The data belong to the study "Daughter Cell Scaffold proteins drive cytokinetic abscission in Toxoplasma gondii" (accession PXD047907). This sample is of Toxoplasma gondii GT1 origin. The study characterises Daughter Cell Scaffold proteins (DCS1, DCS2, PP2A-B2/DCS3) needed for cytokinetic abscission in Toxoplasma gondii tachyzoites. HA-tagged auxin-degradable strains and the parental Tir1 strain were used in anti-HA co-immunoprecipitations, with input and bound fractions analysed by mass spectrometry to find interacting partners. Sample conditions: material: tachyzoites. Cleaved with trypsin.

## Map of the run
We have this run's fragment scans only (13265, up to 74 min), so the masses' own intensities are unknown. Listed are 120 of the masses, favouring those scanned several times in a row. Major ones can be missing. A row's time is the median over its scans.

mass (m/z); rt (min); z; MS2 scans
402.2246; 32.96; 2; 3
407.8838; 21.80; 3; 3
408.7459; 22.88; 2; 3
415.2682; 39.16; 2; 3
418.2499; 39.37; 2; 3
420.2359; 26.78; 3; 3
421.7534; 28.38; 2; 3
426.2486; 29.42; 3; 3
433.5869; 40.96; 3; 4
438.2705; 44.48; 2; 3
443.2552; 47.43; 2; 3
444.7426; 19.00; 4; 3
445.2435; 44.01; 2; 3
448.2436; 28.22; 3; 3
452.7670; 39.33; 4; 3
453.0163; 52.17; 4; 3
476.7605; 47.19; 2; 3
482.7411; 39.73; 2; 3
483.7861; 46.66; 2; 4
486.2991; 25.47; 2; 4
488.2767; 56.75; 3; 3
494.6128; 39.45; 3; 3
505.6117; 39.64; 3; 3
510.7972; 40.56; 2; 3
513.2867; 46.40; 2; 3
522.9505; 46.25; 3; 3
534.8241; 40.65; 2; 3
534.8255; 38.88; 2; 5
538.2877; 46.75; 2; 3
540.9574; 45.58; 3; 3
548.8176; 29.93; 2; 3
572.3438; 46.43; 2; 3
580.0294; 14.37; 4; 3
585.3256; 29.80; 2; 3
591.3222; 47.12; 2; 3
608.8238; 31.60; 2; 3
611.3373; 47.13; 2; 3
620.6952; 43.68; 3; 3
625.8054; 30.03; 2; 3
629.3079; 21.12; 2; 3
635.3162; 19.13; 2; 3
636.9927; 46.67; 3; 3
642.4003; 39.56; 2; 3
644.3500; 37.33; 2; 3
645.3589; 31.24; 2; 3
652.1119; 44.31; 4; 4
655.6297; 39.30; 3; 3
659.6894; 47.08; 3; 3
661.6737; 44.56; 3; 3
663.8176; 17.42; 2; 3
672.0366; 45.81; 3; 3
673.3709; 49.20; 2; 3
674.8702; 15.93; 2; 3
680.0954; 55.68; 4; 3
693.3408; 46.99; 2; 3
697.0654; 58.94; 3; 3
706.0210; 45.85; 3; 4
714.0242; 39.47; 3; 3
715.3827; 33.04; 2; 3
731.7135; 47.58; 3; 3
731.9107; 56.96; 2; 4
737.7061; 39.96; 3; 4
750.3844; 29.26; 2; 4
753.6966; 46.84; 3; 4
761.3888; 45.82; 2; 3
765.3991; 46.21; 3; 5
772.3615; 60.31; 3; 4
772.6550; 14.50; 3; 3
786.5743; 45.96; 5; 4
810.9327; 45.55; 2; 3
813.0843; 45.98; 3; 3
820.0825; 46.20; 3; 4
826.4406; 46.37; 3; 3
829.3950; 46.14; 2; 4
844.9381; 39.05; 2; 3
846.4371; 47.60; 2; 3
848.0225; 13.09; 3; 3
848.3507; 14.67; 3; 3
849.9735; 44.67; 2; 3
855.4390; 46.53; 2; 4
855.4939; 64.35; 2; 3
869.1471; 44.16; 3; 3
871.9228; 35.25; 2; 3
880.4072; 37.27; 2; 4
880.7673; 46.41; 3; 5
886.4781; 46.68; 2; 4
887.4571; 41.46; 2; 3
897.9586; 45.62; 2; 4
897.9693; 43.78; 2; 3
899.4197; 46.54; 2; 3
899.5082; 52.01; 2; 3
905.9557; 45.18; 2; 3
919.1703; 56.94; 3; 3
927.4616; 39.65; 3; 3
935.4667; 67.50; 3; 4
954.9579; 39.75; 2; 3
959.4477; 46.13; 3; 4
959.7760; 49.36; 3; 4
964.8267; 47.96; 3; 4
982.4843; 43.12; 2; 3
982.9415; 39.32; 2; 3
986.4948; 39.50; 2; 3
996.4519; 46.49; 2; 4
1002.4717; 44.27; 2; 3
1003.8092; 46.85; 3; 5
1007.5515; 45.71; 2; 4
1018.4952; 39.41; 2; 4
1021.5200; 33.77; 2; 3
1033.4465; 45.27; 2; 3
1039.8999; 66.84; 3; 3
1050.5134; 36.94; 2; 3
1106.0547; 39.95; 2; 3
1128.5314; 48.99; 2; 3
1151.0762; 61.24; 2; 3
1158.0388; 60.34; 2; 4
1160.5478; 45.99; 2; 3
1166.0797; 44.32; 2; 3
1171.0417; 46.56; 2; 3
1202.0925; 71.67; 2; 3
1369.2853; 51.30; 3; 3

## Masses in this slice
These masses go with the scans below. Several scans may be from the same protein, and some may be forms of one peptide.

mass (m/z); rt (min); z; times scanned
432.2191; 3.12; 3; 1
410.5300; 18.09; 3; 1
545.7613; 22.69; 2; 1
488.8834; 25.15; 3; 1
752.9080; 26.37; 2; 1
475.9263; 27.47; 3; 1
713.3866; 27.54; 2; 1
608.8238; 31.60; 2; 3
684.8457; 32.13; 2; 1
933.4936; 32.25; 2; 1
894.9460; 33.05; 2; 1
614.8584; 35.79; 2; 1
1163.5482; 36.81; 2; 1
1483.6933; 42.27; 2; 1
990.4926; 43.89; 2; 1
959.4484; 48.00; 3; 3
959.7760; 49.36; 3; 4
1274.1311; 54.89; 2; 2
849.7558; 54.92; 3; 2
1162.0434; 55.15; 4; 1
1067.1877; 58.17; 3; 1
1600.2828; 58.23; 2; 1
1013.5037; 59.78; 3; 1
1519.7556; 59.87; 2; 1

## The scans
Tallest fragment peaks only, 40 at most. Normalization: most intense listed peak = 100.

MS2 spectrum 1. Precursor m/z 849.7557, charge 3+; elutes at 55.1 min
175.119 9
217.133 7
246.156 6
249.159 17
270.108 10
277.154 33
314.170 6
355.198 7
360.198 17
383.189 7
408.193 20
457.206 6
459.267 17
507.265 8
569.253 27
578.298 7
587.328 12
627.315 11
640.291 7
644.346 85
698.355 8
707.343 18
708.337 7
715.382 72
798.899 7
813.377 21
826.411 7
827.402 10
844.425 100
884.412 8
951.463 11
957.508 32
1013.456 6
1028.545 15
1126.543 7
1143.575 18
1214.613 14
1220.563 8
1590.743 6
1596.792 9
Candidate peptides:
#1 LYMVAEPFPDGLADAIEAGQVNAR (near certain)
From: Putative translation elongation factor 2 family protein (TGGT1_205470, A0A125YJ59)
Annotation: 844.43: y8, 644.35: y6, 715.38: y7, 277.15: b2, 957.51: y9, 569.25: internal-PDGLAD, 408.19: b3, 1143.58: y11, 707.34: b6, 360.20: y3, 459.27: y4, 249.16: a2, 1028.55: y10, 1214.61: y12, 587.33: y5, 627.32: y6-NH3, 951.46: b8, 270.11: internal-PDG, 827.40: y8-NH3, 1596.79: y16, 175.12: y1, 1220.56: b11, 507.27: b4, 698.36: y7-NH3, 383.19: internal-PDGL, 798.90: y16++, 578.30: b5, 1126.54: y11-NH3, 826.41: y8-H2O, 246.16: y2, 314.17: internal-AIE, 457.21: internal-PFPD, 1590.74: b15

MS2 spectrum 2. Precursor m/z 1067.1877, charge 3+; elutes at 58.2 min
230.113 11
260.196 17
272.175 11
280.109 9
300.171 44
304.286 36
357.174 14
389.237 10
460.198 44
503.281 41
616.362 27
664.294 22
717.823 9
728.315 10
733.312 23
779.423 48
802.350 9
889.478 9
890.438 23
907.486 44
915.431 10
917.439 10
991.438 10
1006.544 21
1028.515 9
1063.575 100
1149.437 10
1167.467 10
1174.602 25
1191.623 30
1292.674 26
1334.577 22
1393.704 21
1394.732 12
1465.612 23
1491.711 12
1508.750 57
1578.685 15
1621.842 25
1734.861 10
Candidate peptides:
#1 IWC[Carbamidomethyl]FGPETTGANMLIDTTQGVQYLNEIK (near certain)
From: Putative translation elongation factor 2 family protein (TGGT1_205470, A0A125YJ59)
Annotation: 1063.58: y9, 1508.75: y13, 779.42: y6, 300.17: b2, 460.20: b3, 907.49: y7, 503.28: y4, 1191.62: y10, 616.36: y5, 1292.67: y11, 1174.60: y10-NH3, 1621.84: y14, 1465.61: b13, 1334.58: b12, 664.29: b5, 1006.54: y8, 1393.70: y12, 260.20: y2, 1578.69: b14, 357.17: internal-LNE, 1491.71: y13-NH3, 230.11: internal-TQ, 272.18: a2, 991.44: b8, 389.24: y3, 889.48: y7-H2O

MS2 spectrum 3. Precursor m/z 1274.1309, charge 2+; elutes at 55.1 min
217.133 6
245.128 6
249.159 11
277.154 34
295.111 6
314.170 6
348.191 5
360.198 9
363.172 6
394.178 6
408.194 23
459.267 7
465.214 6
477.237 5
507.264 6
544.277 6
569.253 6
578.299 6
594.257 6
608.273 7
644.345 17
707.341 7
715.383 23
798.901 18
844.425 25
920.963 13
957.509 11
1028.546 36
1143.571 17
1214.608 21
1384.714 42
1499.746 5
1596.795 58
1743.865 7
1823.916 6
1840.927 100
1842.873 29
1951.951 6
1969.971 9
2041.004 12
The same neutral mass as scan 1, in a different charge state and at about the same time. The peaks in common include that scan's y7, y8, y9, y10, y11, y12, y16 and y16++.
Candidate peptides:
#1 LYMVAEPFPDGLADAIEAGQVNAR (near certain)
From: Putative translation elongation factor 2 family protein (TGGT1_205470, A0A125YJ59)
Annotation: 1840.93: y18, 1596.80: y16, 1384.71: y14, 1028.55: y10, 277.15: b2, 844.43: y8, 715.38: y7, 408.19: b3, 1214.61: y12, 798.90: y16++, 1143.57: y11, 644.35: y6, 920.96: y18++, 2041.00: y20, 957.51: y9, 249.16: a2, 360.20: y3, 1969.97: y19, 1743.87: y17, 707.34: b6, 459.27: y4, 245.13: internal-PF, 507.26: b4, 295.11: internal-YM, 1951.95: y19-H2O, 394.18: internal-YMV, 578.30: b5, 465.21: internal-YMVA, 314.17: internal-AIE, 217.13: internal-PF-CO, 569.25: internal-PDGLAD, 1499.75: y15

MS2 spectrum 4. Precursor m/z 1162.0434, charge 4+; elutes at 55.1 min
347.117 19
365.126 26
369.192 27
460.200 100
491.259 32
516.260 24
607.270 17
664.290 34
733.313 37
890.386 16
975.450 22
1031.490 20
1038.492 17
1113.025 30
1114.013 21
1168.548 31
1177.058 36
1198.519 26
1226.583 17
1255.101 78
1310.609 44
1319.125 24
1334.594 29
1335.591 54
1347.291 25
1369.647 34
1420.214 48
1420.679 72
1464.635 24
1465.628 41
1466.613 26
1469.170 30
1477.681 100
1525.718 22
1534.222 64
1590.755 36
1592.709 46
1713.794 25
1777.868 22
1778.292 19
Relative to scan 2, the neutral mass is about 1445.60 Da heavier. Shared peaks include that scan's b3, b5, b12 and b13.
Candidate peptides:
#1 IWC[Carbamidomethyl]FGPETTGANMLIDTTQGVQYLNEIKEHC[Carbamidomethyl]NSAFQWASK (near certain)
From: Putative translation elongation factor 2 family protein (TGGT1_205470, A0A125YJ59)
Annotation: 460.20: b3, 1477.68: y25++, 1255.10: y21++, 1534.22: y26++, 1335.59: y11, 1592.71: y13, 1310.61: y22-NH3++, 1465.63: b13, 1177.06: y19++, 1590.76: y27++, 1369.65: y23++, 664.29: b5, 491.26: y4, 1168.55: y19-NH3++, 1469.17: y25-NH3++, 1113.03: y18++, 1334.59: b12, 365.13: internal-C[Carbamidomethyl]FG, 1198.52: y10, 1464.64: y12, 1319.13: y22++, 1525.72: y26-NH3++, 1031.49: y17++, 347.12: internal-WC[Carbamidomethyl], 607.27: b4, 1226.58: y20++, 1038.49: y9, 890.39: b7

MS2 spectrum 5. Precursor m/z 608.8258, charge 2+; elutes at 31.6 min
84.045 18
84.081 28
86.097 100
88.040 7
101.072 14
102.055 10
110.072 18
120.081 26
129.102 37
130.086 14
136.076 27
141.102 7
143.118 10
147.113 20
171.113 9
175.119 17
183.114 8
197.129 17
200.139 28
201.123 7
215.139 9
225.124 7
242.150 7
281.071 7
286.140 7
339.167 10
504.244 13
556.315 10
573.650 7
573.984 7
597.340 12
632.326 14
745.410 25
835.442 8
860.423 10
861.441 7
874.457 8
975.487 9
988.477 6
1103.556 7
Candidate peptides:
#1 LGDSVIDEAAVK (near certain)
From: Trypsin domain-containing protein (TGGT1_277850, S7W8J4)
Annotation: 86.10: Imm-L/I, 129.10: y1-H2O, 84.08: Imm-K-NH3, 745.41: y7, 147.11: y1, 84.05: Imm-E-H2O, 130.09: y1-NH3, 632.33: y6, 143.12: a2, 102.06: Imm-E, 171.11: b2, 286.14: b3, 1103.56: y11, 242.15: internal-AAV, 88.04: Imm-D

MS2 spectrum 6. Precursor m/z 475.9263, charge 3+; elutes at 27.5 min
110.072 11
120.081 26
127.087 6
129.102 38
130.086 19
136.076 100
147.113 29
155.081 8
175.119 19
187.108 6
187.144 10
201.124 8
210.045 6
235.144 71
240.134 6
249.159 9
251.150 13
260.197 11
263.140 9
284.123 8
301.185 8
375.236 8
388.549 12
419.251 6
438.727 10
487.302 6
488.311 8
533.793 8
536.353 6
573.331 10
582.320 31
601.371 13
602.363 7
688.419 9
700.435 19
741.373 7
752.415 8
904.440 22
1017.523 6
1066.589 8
Candidate peptides:
#1 YVPGEKTDLYIK (near certain)
From: Putative translation elongation factor 2 family protein (TGGT1_205470, A0A125YJ59)
Annotation: 136.08: Imm-Y, 235.14: a2, 129.10: y1-H2O, 582.32: y10++, 147.11: y1, 130.09: y1-NH3, 388.55: y10+++, 260.20: y2, 263.14: b2, 284.12: internal-PGE, 1066.59: y9, 752.42: y6, 533.79: y9++, 155.08: internal-PG, 127.09: internal-PG-CO

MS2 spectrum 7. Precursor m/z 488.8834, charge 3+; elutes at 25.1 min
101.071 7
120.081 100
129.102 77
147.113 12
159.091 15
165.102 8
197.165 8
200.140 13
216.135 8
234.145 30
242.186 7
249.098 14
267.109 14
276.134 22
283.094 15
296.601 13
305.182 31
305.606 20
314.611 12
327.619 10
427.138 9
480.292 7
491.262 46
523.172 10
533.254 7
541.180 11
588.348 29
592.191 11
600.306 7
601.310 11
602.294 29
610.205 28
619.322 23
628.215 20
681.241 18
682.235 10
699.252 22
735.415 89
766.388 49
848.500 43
Candidate peptides:
#1 EHC[Carbamidomethyl]NSAFQWASK (near certain)
From: Putative translation elongation factor 2 family protein (TGGT1_205470, A0A125YJ59)
Annotation: 120.08: Imm-F, 129.10: y1-H2O, 766.39: y6, 491.26: y4, 305.18: y3, 234.15: y2, 602.29: y5-NH3, 610.21: b5-H2O, 619.32: y5, 276.13: internal-FQ, 699.25: b6, 305.61: b5-H2O++, 628.22: b5, 681.24: b6-H2O, 159.09: Imm-W, 267.11: b2, 249.10: b2-H2O, 147.11: y1, 314.61: b5++, 601.31: y5-H2O, 541.18: b4, 523.17: b4-H2O, 427.14: b3, 216.14: y2-H2O, 101.07: Imm-Q, 533.25: internal-AFQW

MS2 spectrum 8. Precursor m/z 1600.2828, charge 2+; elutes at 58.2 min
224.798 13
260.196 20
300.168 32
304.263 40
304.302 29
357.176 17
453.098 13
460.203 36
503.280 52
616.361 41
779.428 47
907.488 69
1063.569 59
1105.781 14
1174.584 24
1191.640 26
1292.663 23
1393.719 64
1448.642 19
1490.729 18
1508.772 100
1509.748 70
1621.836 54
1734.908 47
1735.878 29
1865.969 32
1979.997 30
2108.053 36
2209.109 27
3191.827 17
The same neutral mass as scan 2, in a different charge state and at about the same time. The peaks in common include that scan's y6, y7, y9, y10, y11, y12, y13 and y14.
Candidate peptides:
#1 IWC[Carbamidomethyl]FGPETTGANMLIDTTQGVQYLNEIK (near certain)
From: Putative translation elongation factor 2 family protein (TGGT1_205470, A0A125YJ59)
Annotation: 1508.77: y13, 907.49: y7, 1393.72: y12, 1063.57: y9, 1621.84: y14, 503.28: y4, 1734.91: y15, 779.43: y6, 616.36: y5, 2108.05: y19, 460.20: b3, 1865.97: y16, 300.17: b2, 1980.00: y17, 2209.11: y20, 1191.64: y10, 1292.66: y11, 260.20: y2, 1490.73: y13-H2O, 357.18: internal-LNE

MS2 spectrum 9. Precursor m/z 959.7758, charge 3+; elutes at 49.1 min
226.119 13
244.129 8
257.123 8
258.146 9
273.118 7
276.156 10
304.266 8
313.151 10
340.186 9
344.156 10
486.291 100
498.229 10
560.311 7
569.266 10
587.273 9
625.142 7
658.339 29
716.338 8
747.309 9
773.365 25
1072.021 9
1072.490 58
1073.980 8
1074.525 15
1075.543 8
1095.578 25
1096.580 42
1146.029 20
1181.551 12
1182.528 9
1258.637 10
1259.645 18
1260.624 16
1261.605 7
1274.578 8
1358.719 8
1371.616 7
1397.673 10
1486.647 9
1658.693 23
Candidate peptides:
#1 AATSGQAFPQC[Carbamidomethyl]VFDHWSTLN[Deamidated]GDPLEK (very likely)
From: Putative translation elongation factor 2 family protein (TGGT1_205470, A0A125YJ59)
Annotation: 486.29: y4, 1072.49: y18++, 658.34: y6, 773.37: y7, 1146.03: y19++, 1260.62: y11, 1074.53: y10, 226.12: b3-H2O, 1181.55: y20++, 313.15: b4-H2O, 498.23: b6-H2O, 569.27: b7-H2O, 1397.67: y12, 344.16: internal-SGQA, 276.16: y2, 258.15: y2-H2O, 340.19: internal-PLE, 587.27: b7, 747.31: internal-PQC[Carbamidomethyl]VFD, 716.34: b8-H2O, 244.13: b3, 257.12: internal-GQA, 273.12: internal-SGQ

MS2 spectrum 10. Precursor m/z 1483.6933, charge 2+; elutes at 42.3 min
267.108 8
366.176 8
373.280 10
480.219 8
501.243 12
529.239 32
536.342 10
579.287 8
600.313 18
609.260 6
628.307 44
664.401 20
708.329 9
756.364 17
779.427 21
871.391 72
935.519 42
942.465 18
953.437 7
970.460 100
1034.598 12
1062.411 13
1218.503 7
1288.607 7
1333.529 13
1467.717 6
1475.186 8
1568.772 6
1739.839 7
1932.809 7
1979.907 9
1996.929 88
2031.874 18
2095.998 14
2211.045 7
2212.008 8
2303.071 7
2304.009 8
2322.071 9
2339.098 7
Candidate peptides:
#1 YVEHVQDVPC[Carbamidomethyl]GNTC[Carbamidomethyl]C[Carbamidomethyl]LVGVDQYLLK (near certain)
From: Putative translation elongation factor 2 family protein (TGGT1_205470, A0A125YJ59)
Annotation: 970.46: b8, 1996.93: y17, 871.39: b7, 628.31: b5, 935.52: y8, 529.24: b4, 779.43: y6, 664.40: y5, 2031.87: b17, 942.47: a8, 600.31: a5, 756.36: b6, 2096.00: y18, 501.24: a4, 536.34: y4, 373.28: y3, 2322.07: y20-NH3, 1979.91: y17-NH3, 267.11: internal-EH, 1475.19: prec-NH3++, 480.22: internal-HVQD, 366.18: internal-VEH, 1739.84: y15, 1932.81: b16, 953.44: b8-NH3, 2339.10: y20, 1467.72: y12, 1568.77: y13

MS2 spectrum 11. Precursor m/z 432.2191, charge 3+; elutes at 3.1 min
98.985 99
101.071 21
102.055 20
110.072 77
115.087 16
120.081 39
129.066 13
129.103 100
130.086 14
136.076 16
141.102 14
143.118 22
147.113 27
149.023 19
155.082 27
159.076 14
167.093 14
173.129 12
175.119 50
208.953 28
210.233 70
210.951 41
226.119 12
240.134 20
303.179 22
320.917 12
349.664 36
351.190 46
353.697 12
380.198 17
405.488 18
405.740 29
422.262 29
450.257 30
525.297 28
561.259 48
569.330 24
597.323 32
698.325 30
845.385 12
Candidate peptides:
#1 RGHVFHEEQR (near certain)
From: Putative translation elongation factor 2 family protein (TGGT1_205470, A0A125YJ59)
Annotation: 110.07: Imm-H, 175.12: y1, 561.26: y4, 351.19: b3, 120.08: Imm-F, 349.66: y5++, 597.32: b5, 698.33: y5, 450.26: b4, 422.26: a4, 569.33: a5, 303.18: y2, 101.07: Imm-Q, 102.06: Imm-E, 167.09: b3-H2O++, 845.39: y6

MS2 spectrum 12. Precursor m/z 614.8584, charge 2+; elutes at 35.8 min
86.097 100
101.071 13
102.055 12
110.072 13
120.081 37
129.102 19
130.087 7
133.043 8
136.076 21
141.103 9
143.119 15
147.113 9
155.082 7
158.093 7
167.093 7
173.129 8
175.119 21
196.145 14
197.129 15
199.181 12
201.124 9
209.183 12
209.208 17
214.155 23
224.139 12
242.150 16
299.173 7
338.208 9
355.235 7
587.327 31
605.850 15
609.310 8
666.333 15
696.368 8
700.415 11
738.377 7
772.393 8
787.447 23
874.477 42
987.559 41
Candidate peptides:
#1 QLLSSLGQNLR (near certain)
From: Exportin-1/Importin-beta-like domain-containing protein (TGGT1_202950, S7UVN1)
Annotation: 86.10: Imm-L/I, 874.48: y8, 987.56: y9, 587.33: y5, 787.45: y7, 214.16: a2, 175.12: y1, 242.15: b2, 605.85: prec-H2O++, 101.07: a1, 224.14: b2-H2O, 700.42: y6, 201.12: internal-LS, 338.21: b3-NH3, 173.13: internal-LS-CO, 299.17: internal-LGQ, 355.24: b3, 158.09: y1-NH3

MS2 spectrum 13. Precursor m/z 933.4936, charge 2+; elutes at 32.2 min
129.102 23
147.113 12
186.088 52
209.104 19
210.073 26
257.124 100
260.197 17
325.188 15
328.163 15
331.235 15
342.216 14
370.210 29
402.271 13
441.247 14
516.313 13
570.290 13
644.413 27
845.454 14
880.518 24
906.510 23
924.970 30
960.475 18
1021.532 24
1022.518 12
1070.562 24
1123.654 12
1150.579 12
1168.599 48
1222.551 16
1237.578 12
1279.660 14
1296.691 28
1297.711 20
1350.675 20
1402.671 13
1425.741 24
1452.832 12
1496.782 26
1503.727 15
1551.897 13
Candidate peptides:
#1 ANALAEKFDFDKNAALK (near certain)
From: Putative translation elongation factor 2 family protein (TGGT1_205470, A0A125YJ59)
Annotation: 257.12: b3, 186.09: b2, 1168.60: y10, 924.97: prec-NH3++, 370.21: b4, 1296.69: y11, 644.41: y6, 1496.78: y13, 1425.74: y12, 1021.53: y9, 129.10: y1-H2O, 906.51: y8, 1350.68: b12, 960.48: b9, 260.20: y2, 331.24: y3, 845.45: b8, 441.25: b5, 342.22: a4, 1279.66: y11-NH3, 402.27: y4, 516.31: y5, 570.29: b6, 147.11: y1, 1150.58: y10-H2O

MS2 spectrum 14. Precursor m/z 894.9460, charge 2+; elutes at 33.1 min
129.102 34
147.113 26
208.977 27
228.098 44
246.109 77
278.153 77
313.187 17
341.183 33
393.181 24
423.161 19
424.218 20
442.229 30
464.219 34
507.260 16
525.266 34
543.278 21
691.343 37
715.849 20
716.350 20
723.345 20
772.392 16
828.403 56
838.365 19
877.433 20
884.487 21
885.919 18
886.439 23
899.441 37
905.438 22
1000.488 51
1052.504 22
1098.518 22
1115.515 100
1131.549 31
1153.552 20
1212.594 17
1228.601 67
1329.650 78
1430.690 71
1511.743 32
Candidate peptides:
#1 SGTLTTLDTAHNIADMK (near certain)
From: Putative translation elongation factor 2 family protein (TGGT1_205470, A0A125YJ59)
Annotation: 1115.52: y10, 1329.65: y12, 246.11: b3, 278.15: y2, 1430.69: y13, 1228.60: y11, 828.40: y7, 1000.49: y9, 228.10: b3-H2O, 691.34: y6, 899.44: y8, 129.10: y1-H2O, 464.22: y4, 341.18: b4-H2O, 1511.74: b15, 442.23: b5-H2O, 147.11: y1, 393.18: y3, 543.28: b6-H2O, 716.35: y13++ 13C, 715.85: y13++, 1212.59: b12, 772.39: y14++

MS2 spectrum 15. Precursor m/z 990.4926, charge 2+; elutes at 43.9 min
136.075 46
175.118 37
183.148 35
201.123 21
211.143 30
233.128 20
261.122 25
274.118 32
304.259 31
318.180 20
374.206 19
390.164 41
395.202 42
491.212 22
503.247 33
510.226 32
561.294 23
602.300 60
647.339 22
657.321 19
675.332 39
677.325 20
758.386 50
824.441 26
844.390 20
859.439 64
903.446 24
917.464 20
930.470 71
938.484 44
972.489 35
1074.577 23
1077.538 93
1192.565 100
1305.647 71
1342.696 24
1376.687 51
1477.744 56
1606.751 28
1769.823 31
Candidate peptides:
#1 LPYETALDFATGVGGNAQR (near certain)
From: Exportin-1/Importin-beta-like domain-containing protein (TGGT1_202950, S7UVN1)
Annotation: 1192.57: y12, 1077.54: y11, 1305.65: y13, 930.47: y10, 859.44: y9, 602.30: y6, 1477.74: y15, 1376.69: y14, 758.39: y8, 136.08: Imm-Y, 390.16: internal-PYE, 675.33: b6, 175.12: y1, 183.15: a2, 503.25: b4, 1769.82: y17, 211.14: b2, 261.12: internal-PY, 903.45: b8, 491.21: internal-PYET, 647.34: a6, 233.13: internal-PY-CO, 657.32: b6-H2O, 374.21: b3

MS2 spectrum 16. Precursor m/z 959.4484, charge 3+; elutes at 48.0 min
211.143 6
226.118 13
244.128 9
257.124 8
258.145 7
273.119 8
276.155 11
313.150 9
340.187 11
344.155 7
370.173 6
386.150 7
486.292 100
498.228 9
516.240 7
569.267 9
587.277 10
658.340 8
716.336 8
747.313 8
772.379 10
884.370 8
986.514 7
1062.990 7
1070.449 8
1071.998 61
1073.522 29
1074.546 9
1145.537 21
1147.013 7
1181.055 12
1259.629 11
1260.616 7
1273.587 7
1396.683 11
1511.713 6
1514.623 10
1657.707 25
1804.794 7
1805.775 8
Compared with scan 9, the neutral mass is about 0.98 Da lighter. Recurring here: that scan's b3, b7, y2, y4 and y6. Moved by the same mass, divided by the ion's charge: that scan's y7 to 772.38, y11 to 1259.63, y12 to 1396.68, y18++ to 1072.00, y19++ to 1145.54.
Candidate peptides:
#1 AATSGQAFPQC[Carbamidomethyl]VFDHWSTLNGDPLEK (near certain)
From: Putative translation elongation factor 2 family protein (TGGT1_205470, A0A125YJ59)
Annotation: 486.29: y4, 1072.00: y18++, 1145.54: y19++, 226.12: b3-H2O, 1181.06: y20++, 1259.63: y11, 1396.68: y12, 340.19: internal-PLE, 276.16: y2, 587.28: b7, 772.38: y7, 569.27: b7-H2O, 313.15: b4-H2O, 244.13: b3, 498.23: b6-H2O, 658.34: y6, 747.31: internal-PQC[Carbamidomethyl]VFD, 257.12: internal-GQA, 716.34: b8-H2O, 273.12: internal-SGQ, 344.16: internal-SGQA, 258.15: y2-H2O, 1062.99: y18-H2O++, 386.15: internal-PQC[Carbamidomethyl], 1273.59: y22++, 986.51: y9, 516.24: b6, 370.17: b5-H2O, 1511.71: y13, 211.14: internal-PL

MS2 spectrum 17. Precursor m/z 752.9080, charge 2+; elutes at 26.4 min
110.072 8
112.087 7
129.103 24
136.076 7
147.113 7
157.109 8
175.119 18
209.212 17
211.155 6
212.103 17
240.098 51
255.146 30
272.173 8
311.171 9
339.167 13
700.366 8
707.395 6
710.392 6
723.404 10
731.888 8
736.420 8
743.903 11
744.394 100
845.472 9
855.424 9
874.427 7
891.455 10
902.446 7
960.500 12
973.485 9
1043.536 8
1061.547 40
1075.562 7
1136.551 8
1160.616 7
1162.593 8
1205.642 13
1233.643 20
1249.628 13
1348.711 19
Candidate peptides:
#1 RVLYAC[Carbamidomethyl]QLASAPR (near certain)
From: Putative translation elongation factor 2 family protein (TGGT1_205470, A0A125YJ59)
Annotation: 744.39: prec-NH3++, 255.15: y2-NH3, 1233.64: b11, 1348.71: y12, 175.12: y1, 1249.63: y11, 1205.64: a11, 743.90: prec-H2O++, 891.46: b7, 973.49: y9, 272.17: y2, 157.11: y1-H2O, 1136.55: y10, 1162.59: b10, 112.09: Imm-R-NH3, 874.43: b7-NH3, 902.45: y8, 1075.56: b9, 136.08: Imm-Y

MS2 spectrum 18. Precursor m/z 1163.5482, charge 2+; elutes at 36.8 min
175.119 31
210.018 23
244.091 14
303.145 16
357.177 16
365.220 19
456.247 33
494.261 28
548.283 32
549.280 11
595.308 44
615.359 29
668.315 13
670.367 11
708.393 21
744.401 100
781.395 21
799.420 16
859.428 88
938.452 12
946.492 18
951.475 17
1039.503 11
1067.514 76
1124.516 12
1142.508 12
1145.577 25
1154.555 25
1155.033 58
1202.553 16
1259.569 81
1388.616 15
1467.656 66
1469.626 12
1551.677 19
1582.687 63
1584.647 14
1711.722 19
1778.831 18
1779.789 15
Candidate peptides:
#1 YRVENLYEGPMDDEAAQGIR (very likely)
From: Putative translation elongation factor 2 family protein (TGGT1_205470, A0A125YJ59)
Annotation: 744.40: y7, 859.43: y8, 1259.57: y12, 1067.51: b8, 1467.66: b12, 1582.69: b13, 1155.03: prec-NH3++, 456.25: internal-VENL, 548.28: b4, 175.12: y1, 615.36: y6, 1711.72: b14, 1551.68: y14, 357.18: internal-ENL, 1202.55: y11, 303.15: b2-NH3, 1388.62: y13

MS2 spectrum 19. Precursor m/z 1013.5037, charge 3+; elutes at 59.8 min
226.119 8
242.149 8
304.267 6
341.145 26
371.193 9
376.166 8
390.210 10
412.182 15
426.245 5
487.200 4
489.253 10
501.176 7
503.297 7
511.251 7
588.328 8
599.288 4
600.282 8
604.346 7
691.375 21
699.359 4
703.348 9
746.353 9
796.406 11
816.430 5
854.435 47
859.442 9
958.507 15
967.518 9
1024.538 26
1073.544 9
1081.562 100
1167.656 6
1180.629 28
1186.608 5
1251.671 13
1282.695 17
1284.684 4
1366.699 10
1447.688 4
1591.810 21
Candidate peptides:
#1 LQEPMFLVDITC[Carbamidomethyl]PQDAVGGIYSTLNTR (near certain)
From: Putative translation elongation factor 2 family protein (TGGT1_205470, A0A125YJ59)
Annotation: 1081.56: y10, 854.44: y7, 1180.63: y11, 341.15: internal-PQD, 1024.54: y9, 1591.81: y15, 691.38: y6, 958.51: b8, 412.18: internal-PQDA, 1251.67: y12, 796.41: y15++, 1366.70: y13, 489.25: internal-PMFL, 390.21: y3, 746.35: b6, 967.52: y8, 859.44: b7, 1073.54: b9, 371.19: b3, 703.35: internal-PMFLVD, 376.17: internal-PMF, 226.12: internal-PQ, 242.15: b2, 604.35: y5, 501.18: internal-C[Carbamidomethyl]PQD, 503.30: y4, 511.25: internal-PQDAV, 1186.61: b10, 1447.69: b12, 487.20: internal-TC[Carbamidomethyl]PQ, 599.29: b5

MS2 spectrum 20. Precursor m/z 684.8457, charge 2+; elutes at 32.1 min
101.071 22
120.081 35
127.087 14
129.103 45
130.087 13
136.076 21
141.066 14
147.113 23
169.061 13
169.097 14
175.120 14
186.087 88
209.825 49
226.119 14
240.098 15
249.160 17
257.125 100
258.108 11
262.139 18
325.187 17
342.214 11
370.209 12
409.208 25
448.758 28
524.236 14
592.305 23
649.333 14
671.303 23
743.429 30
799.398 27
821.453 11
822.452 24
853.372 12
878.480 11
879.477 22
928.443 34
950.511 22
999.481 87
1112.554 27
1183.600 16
Against scan 13, this peptide measures about 497.30 Da lighter. The peaks in common include scan 13's b2, b3, b4 and y1. Moved by the same mass: scan 13's y8 to 409.21 (y3 here), y9 to 524.24 (y4 here), y10 to 671.30 (y5 here), y11 to 799.40 (y6 here), y12 to 928.44 (y7 here).
Candidate peptides:
#1 ANALAEKFDFDK (near certain)
From: Putative translation elongation factor 2 family protein (TGGT1_205470, A0A125YJ59)
Annotation: 257.13: b3, 186.09: b2, 999.48: y8, 129.10: y1-H2O, 120.08: Imm-F, 928.44: y7, 799.40: y6, 1112.55: y9, 409.21: y3, 147.11: y1, 671.30: y5, 592.31: y10++, 262.14: y2, 1183.60: y10, 240.10: b3-NH3, 524.24: y4, 169.06: b2-NH3, 130.09: y1-NH3, 370.21: b4, 342.21: a4

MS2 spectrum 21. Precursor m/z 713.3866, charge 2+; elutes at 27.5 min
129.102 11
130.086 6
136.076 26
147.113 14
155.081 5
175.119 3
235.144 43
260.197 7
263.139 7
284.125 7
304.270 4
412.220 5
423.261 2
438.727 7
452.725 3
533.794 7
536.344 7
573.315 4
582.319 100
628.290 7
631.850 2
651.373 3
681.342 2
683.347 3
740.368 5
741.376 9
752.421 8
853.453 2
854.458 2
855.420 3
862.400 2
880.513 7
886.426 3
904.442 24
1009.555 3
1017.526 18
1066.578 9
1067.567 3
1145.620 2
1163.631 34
Same neutral mass as scan 6, at another charge and at about the same time. Shared peaks include that scan's b2, y1, y2, y6, y9, y9++ and y10++.
Candidate peptides:
#1 YVPGEKTDLYIK (near certain)
From: Putative translation elongation factor 2 family protein (TGGT1_205470, A0A125YJ59)
Annotation: 582.32: y10++, 235.14: a2, 1163.63: y10, 136.08: Imm-Y, 147.11: y1, 129.10: y1-H2O, 1066.58: y9, 752.42: y6, 536.34: y4, 284.13: internal-PGE, 260.20: y2, 533.79: y9++, 263.14: b2, 880.51: y7, 628.29: internal-PGEKTD, 130.09: y1-NH3, 412.22: internal-PGEK, 155.08: internal-PG, 573.32: y10-H2O++, 1009.56: y8, 651.37: y5, 1145.62: y10-H2O, 631.85: y11++, 423.26: y3

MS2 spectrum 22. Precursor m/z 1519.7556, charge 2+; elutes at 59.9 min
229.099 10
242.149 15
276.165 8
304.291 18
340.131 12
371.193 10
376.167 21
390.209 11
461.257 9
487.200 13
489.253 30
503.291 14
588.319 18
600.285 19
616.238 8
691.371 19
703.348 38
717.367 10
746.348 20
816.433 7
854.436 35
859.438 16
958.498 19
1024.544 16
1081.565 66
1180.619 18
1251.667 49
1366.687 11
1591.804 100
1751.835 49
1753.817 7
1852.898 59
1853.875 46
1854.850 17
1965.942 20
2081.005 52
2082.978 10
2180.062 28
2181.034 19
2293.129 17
The same neutral mass as scan 19, in a different charge state and at about the same time. Recurring here: that scan's y6, y7, y9, y10, y11, y12, y13 and y15.
Candidate peptides:
#1 LQEPMFLVDITC[Carbamidomethyl]PQDAVGGIYSTLNTR (near certain)
From: Putative translation elongation factor 2 family protein (TGGT1_205470, A0A125YJ59)
Annotation: 1591.80: y15, 1081.57: y10, 1852.90: y17, 2081.01: y19, 1251.67: y12, 1751.84: y16, 703.35: internal-PMFLVD, 854.44: y7, 489.25: internal-PMFL, 2180.06: y20, 376.17: internal-PMF, 746.35: b6, 1965.94: y18, 691.37: y6, 958.50: b8, 1180.62: y11, 588.32: internal-PMFLV, 2293.13: y21, 1024.54: y9, 859.44: b7, 242.15: b2, 503.29: y4, 390.21: y3, 1366.69: y13, 229.10: internal-PM, 371.19: b3, 276.17: y2

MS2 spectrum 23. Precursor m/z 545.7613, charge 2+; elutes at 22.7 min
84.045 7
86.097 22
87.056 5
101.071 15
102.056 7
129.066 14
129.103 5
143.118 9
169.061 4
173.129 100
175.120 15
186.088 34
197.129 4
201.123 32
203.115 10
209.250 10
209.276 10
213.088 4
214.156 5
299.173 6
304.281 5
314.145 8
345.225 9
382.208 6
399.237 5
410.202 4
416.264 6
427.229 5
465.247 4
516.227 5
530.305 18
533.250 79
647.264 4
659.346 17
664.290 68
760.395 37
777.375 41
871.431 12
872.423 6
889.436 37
Candidate peptides:
#1 GAGQIMPTC[Carbamidomethyl]R (near certain)
From: Putative translation elongation factor 2 family protein (TGGT1_205470, A0A125YJ59)
Annotation: 533.25: y4, 664.29: y5, 777.38: y6, 186.09: b3, 86.10: Imm-L/I, 175.12: y1, 101.07: a2, 129.07: b2, 314.15: b4, 84.05: Imm-Q-NH3, 299.17: internal-GQI, 399.24: a5, 516.23: y4-NH3, 427.23: b5, 410.20: b5-NH3, 647.26: y5-NH3
Probable second peptide in the scan: SLETENAGLR, 2+, precursor 545.28. Ions: 201.12: b2, 345.23: y3, 416.26: y4, 530.31: y5, 659.35: y6, 760.40: y7, 889.44: y8

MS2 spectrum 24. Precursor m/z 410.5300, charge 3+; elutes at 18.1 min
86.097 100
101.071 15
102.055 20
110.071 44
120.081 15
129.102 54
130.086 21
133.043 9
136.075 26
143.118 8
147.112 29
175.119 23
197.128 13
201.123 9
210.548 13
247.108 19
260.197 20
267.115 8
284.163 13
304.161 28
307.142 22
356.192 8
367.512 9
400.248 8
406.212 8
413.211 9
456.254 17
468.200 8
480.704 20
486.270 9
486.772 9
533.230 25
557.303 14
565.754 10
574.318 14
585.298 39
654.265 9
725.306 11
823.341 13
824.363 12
Candidate peptides:
#1 VGLHC[Carbamidomethyl]DAAVC[Carbamidomethyl]K (near certain)
From: Exportin-1/Importin-beta-like domain-containing protein (TGGT1_202950, S7UVN1)
Annotation: 86.10: Imm-L/I, 129.10: a2, 110.07: Imm-H, 147.11: y1, 533.23: b10-H2O++, 307.14: y2, 130.09: y1-NH3, 480.70: y8++, 823.34: y7, 824.36: b8, 565.75: y10++, 133.04: Imm-C(cam), 468.20: internal-GLHC[Carbamidomethyl], 406.21: y3

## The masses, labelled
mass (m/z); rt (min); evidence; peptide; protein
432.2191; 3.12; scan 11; RGHVFHEEQR; Putative translation elongation factor 2 family protein (A0A125YJ59)
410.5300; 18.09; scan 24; VGLHC[Carbamidomethyl]DAAVC[Carbamidomethyl]K; Exportin-1/Importin-beta-like domain-containing protein (S7UVN1)
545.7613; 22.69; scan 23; GAGQIMPTC[Carbamidomethyl]R; Putative translation elongation factor 2 family protein (A0A125YJ59)
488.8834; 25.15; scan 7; EHC[Carbamidomethyl]NSAFQWASK; Putative translation elongation factor 2 family protein (A0A125YJ59)
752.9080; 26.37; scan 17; RVLYAC[Carbamidomethyl]QLASAPR; Putative translation elongation factor 2 family protein (A0A125YJ59)
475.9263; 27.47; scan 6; YVPGEKTDLYIK; Putative translation elongation factor 2 family protein (A0A125YJ59)
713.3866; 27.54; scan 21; YVPGEKTDLYIK; Putative translation elongation factor 2 family protein (A0A125YJ59)
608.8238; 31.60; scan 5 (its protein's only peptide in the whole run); LGDSVIDEAAVK; Trypsin domain-containing protein (S7W8J4) (rests on one peptide)
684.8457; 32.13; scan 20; ANALAEKFDFDK; Putative translation elongation factor 2 family protein (A0A125YJ59)
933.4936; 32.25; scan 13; ANALAEKFDFDKNAALK; Putative translation elongation factor 2 family protein (A0A125YJ59)
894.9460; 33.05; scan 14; SGTLTTLDTAHNIADMK; Putative translation elongation factor 2 family protein (A0A125YJ59)
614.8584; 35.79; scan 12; QLLSSLGQNLR; Exportin-1/Importin-beta-like domain-containing protein (S7UVN1)
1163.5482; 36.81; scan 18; YRVENLYEGPMDDEAAQGIR; Putative translation elongation factor 2 family protein (A0A125YJ59)
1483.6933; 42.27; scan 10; YVEHVQDVPC[Carbamidomethyl]GNTC[Carbamidomethyl]C[Carbamidomethyl]LVGVDQYLLK; Putative translation elongation factor 2 family protein (A0A125YJ59)
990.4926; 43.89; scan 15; LPYETALDFATGVGGNAQR; Exportin-1/Importin-beta-like domain-containing protein (S7UVN1)
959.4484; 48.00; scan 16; AATSGQAFPQC[Carbamidomethyl]VFDHWSTLNGDPLEK; Putative translation elongation factor 2 family protein (A0A125YJ59)
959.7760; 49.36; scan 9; AATSGQAFPQC[Carbamidomethyl]VFDHWSTLN[Deamidated]GDPLEK; Putative translation elongation factor 2 family protein (A0A125YJ59)
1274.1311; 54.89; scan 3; LYMVAEPFPDGLADAIEAGQVNAR; Putative translation elongation factor 2 family protein (A0A125YJ59)
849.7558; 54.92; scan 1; LYMVAEPFPDGLADAIEAGQVNAR; Putative translation elongation factor 2 family protein (A0A125YJ59)
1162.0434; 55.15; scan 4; IWC[Carbamidomethyl]FGPETTGANMLIDTTQGVQYLNEIKEHC[Carbamidomethyl]NSAFQWASK; Putative translation elongation factor 2 family protein (A0A125YJ59)
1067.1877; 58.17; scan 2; IWC[Carbamidomethyl]FGPETTGANMLIDTTQGVQYLNEIK; Putative translation elongation factor 2 family protein (A0A125YJ59)
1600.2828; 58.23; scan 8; IWC[Carbamidomethyl]FGPETTGANMLIDTTQGVQYLNEIK; Putative translation elongation factor 2 family protein (A0A125YJ59)
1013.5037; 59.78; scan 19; LQEPMFLVDITC[Carbamidomethyl]PQDAVGGIYSTLNTR; Putative translation elongation factor 2 family protein (A0A125YJ59)
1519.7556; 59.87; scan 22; LQEPMFLVDITC[Carbamidomethyl]PQDAVGGIYSTLNTR; Putative translation elongation factor 2 family protein (A0A125YJ59)

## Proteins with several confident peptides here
- Scans 1, 2, 3, 4, 6, 7, 8, 9, 10, 11, 13, 14, 16, 17, 18, 19, 20, 21, 22 and 23: 15 peptides of Putative translation elongation factor 2 family protein (TGGT1_205470, A0A125YJ59). These scans cover residues 341-360, 408-419, 431-472, 576-599, 606-662, 691-750 and 776-801 of its 832 residues.
- Scans 12, 15 and 24: 3 peptides of Exportin-1/Importin-beta-like domain-containing protein (TGGT1_202950, S7UVN1). These scans cover residues 785-803, 863-873 and 952-962 of its 1414 residues.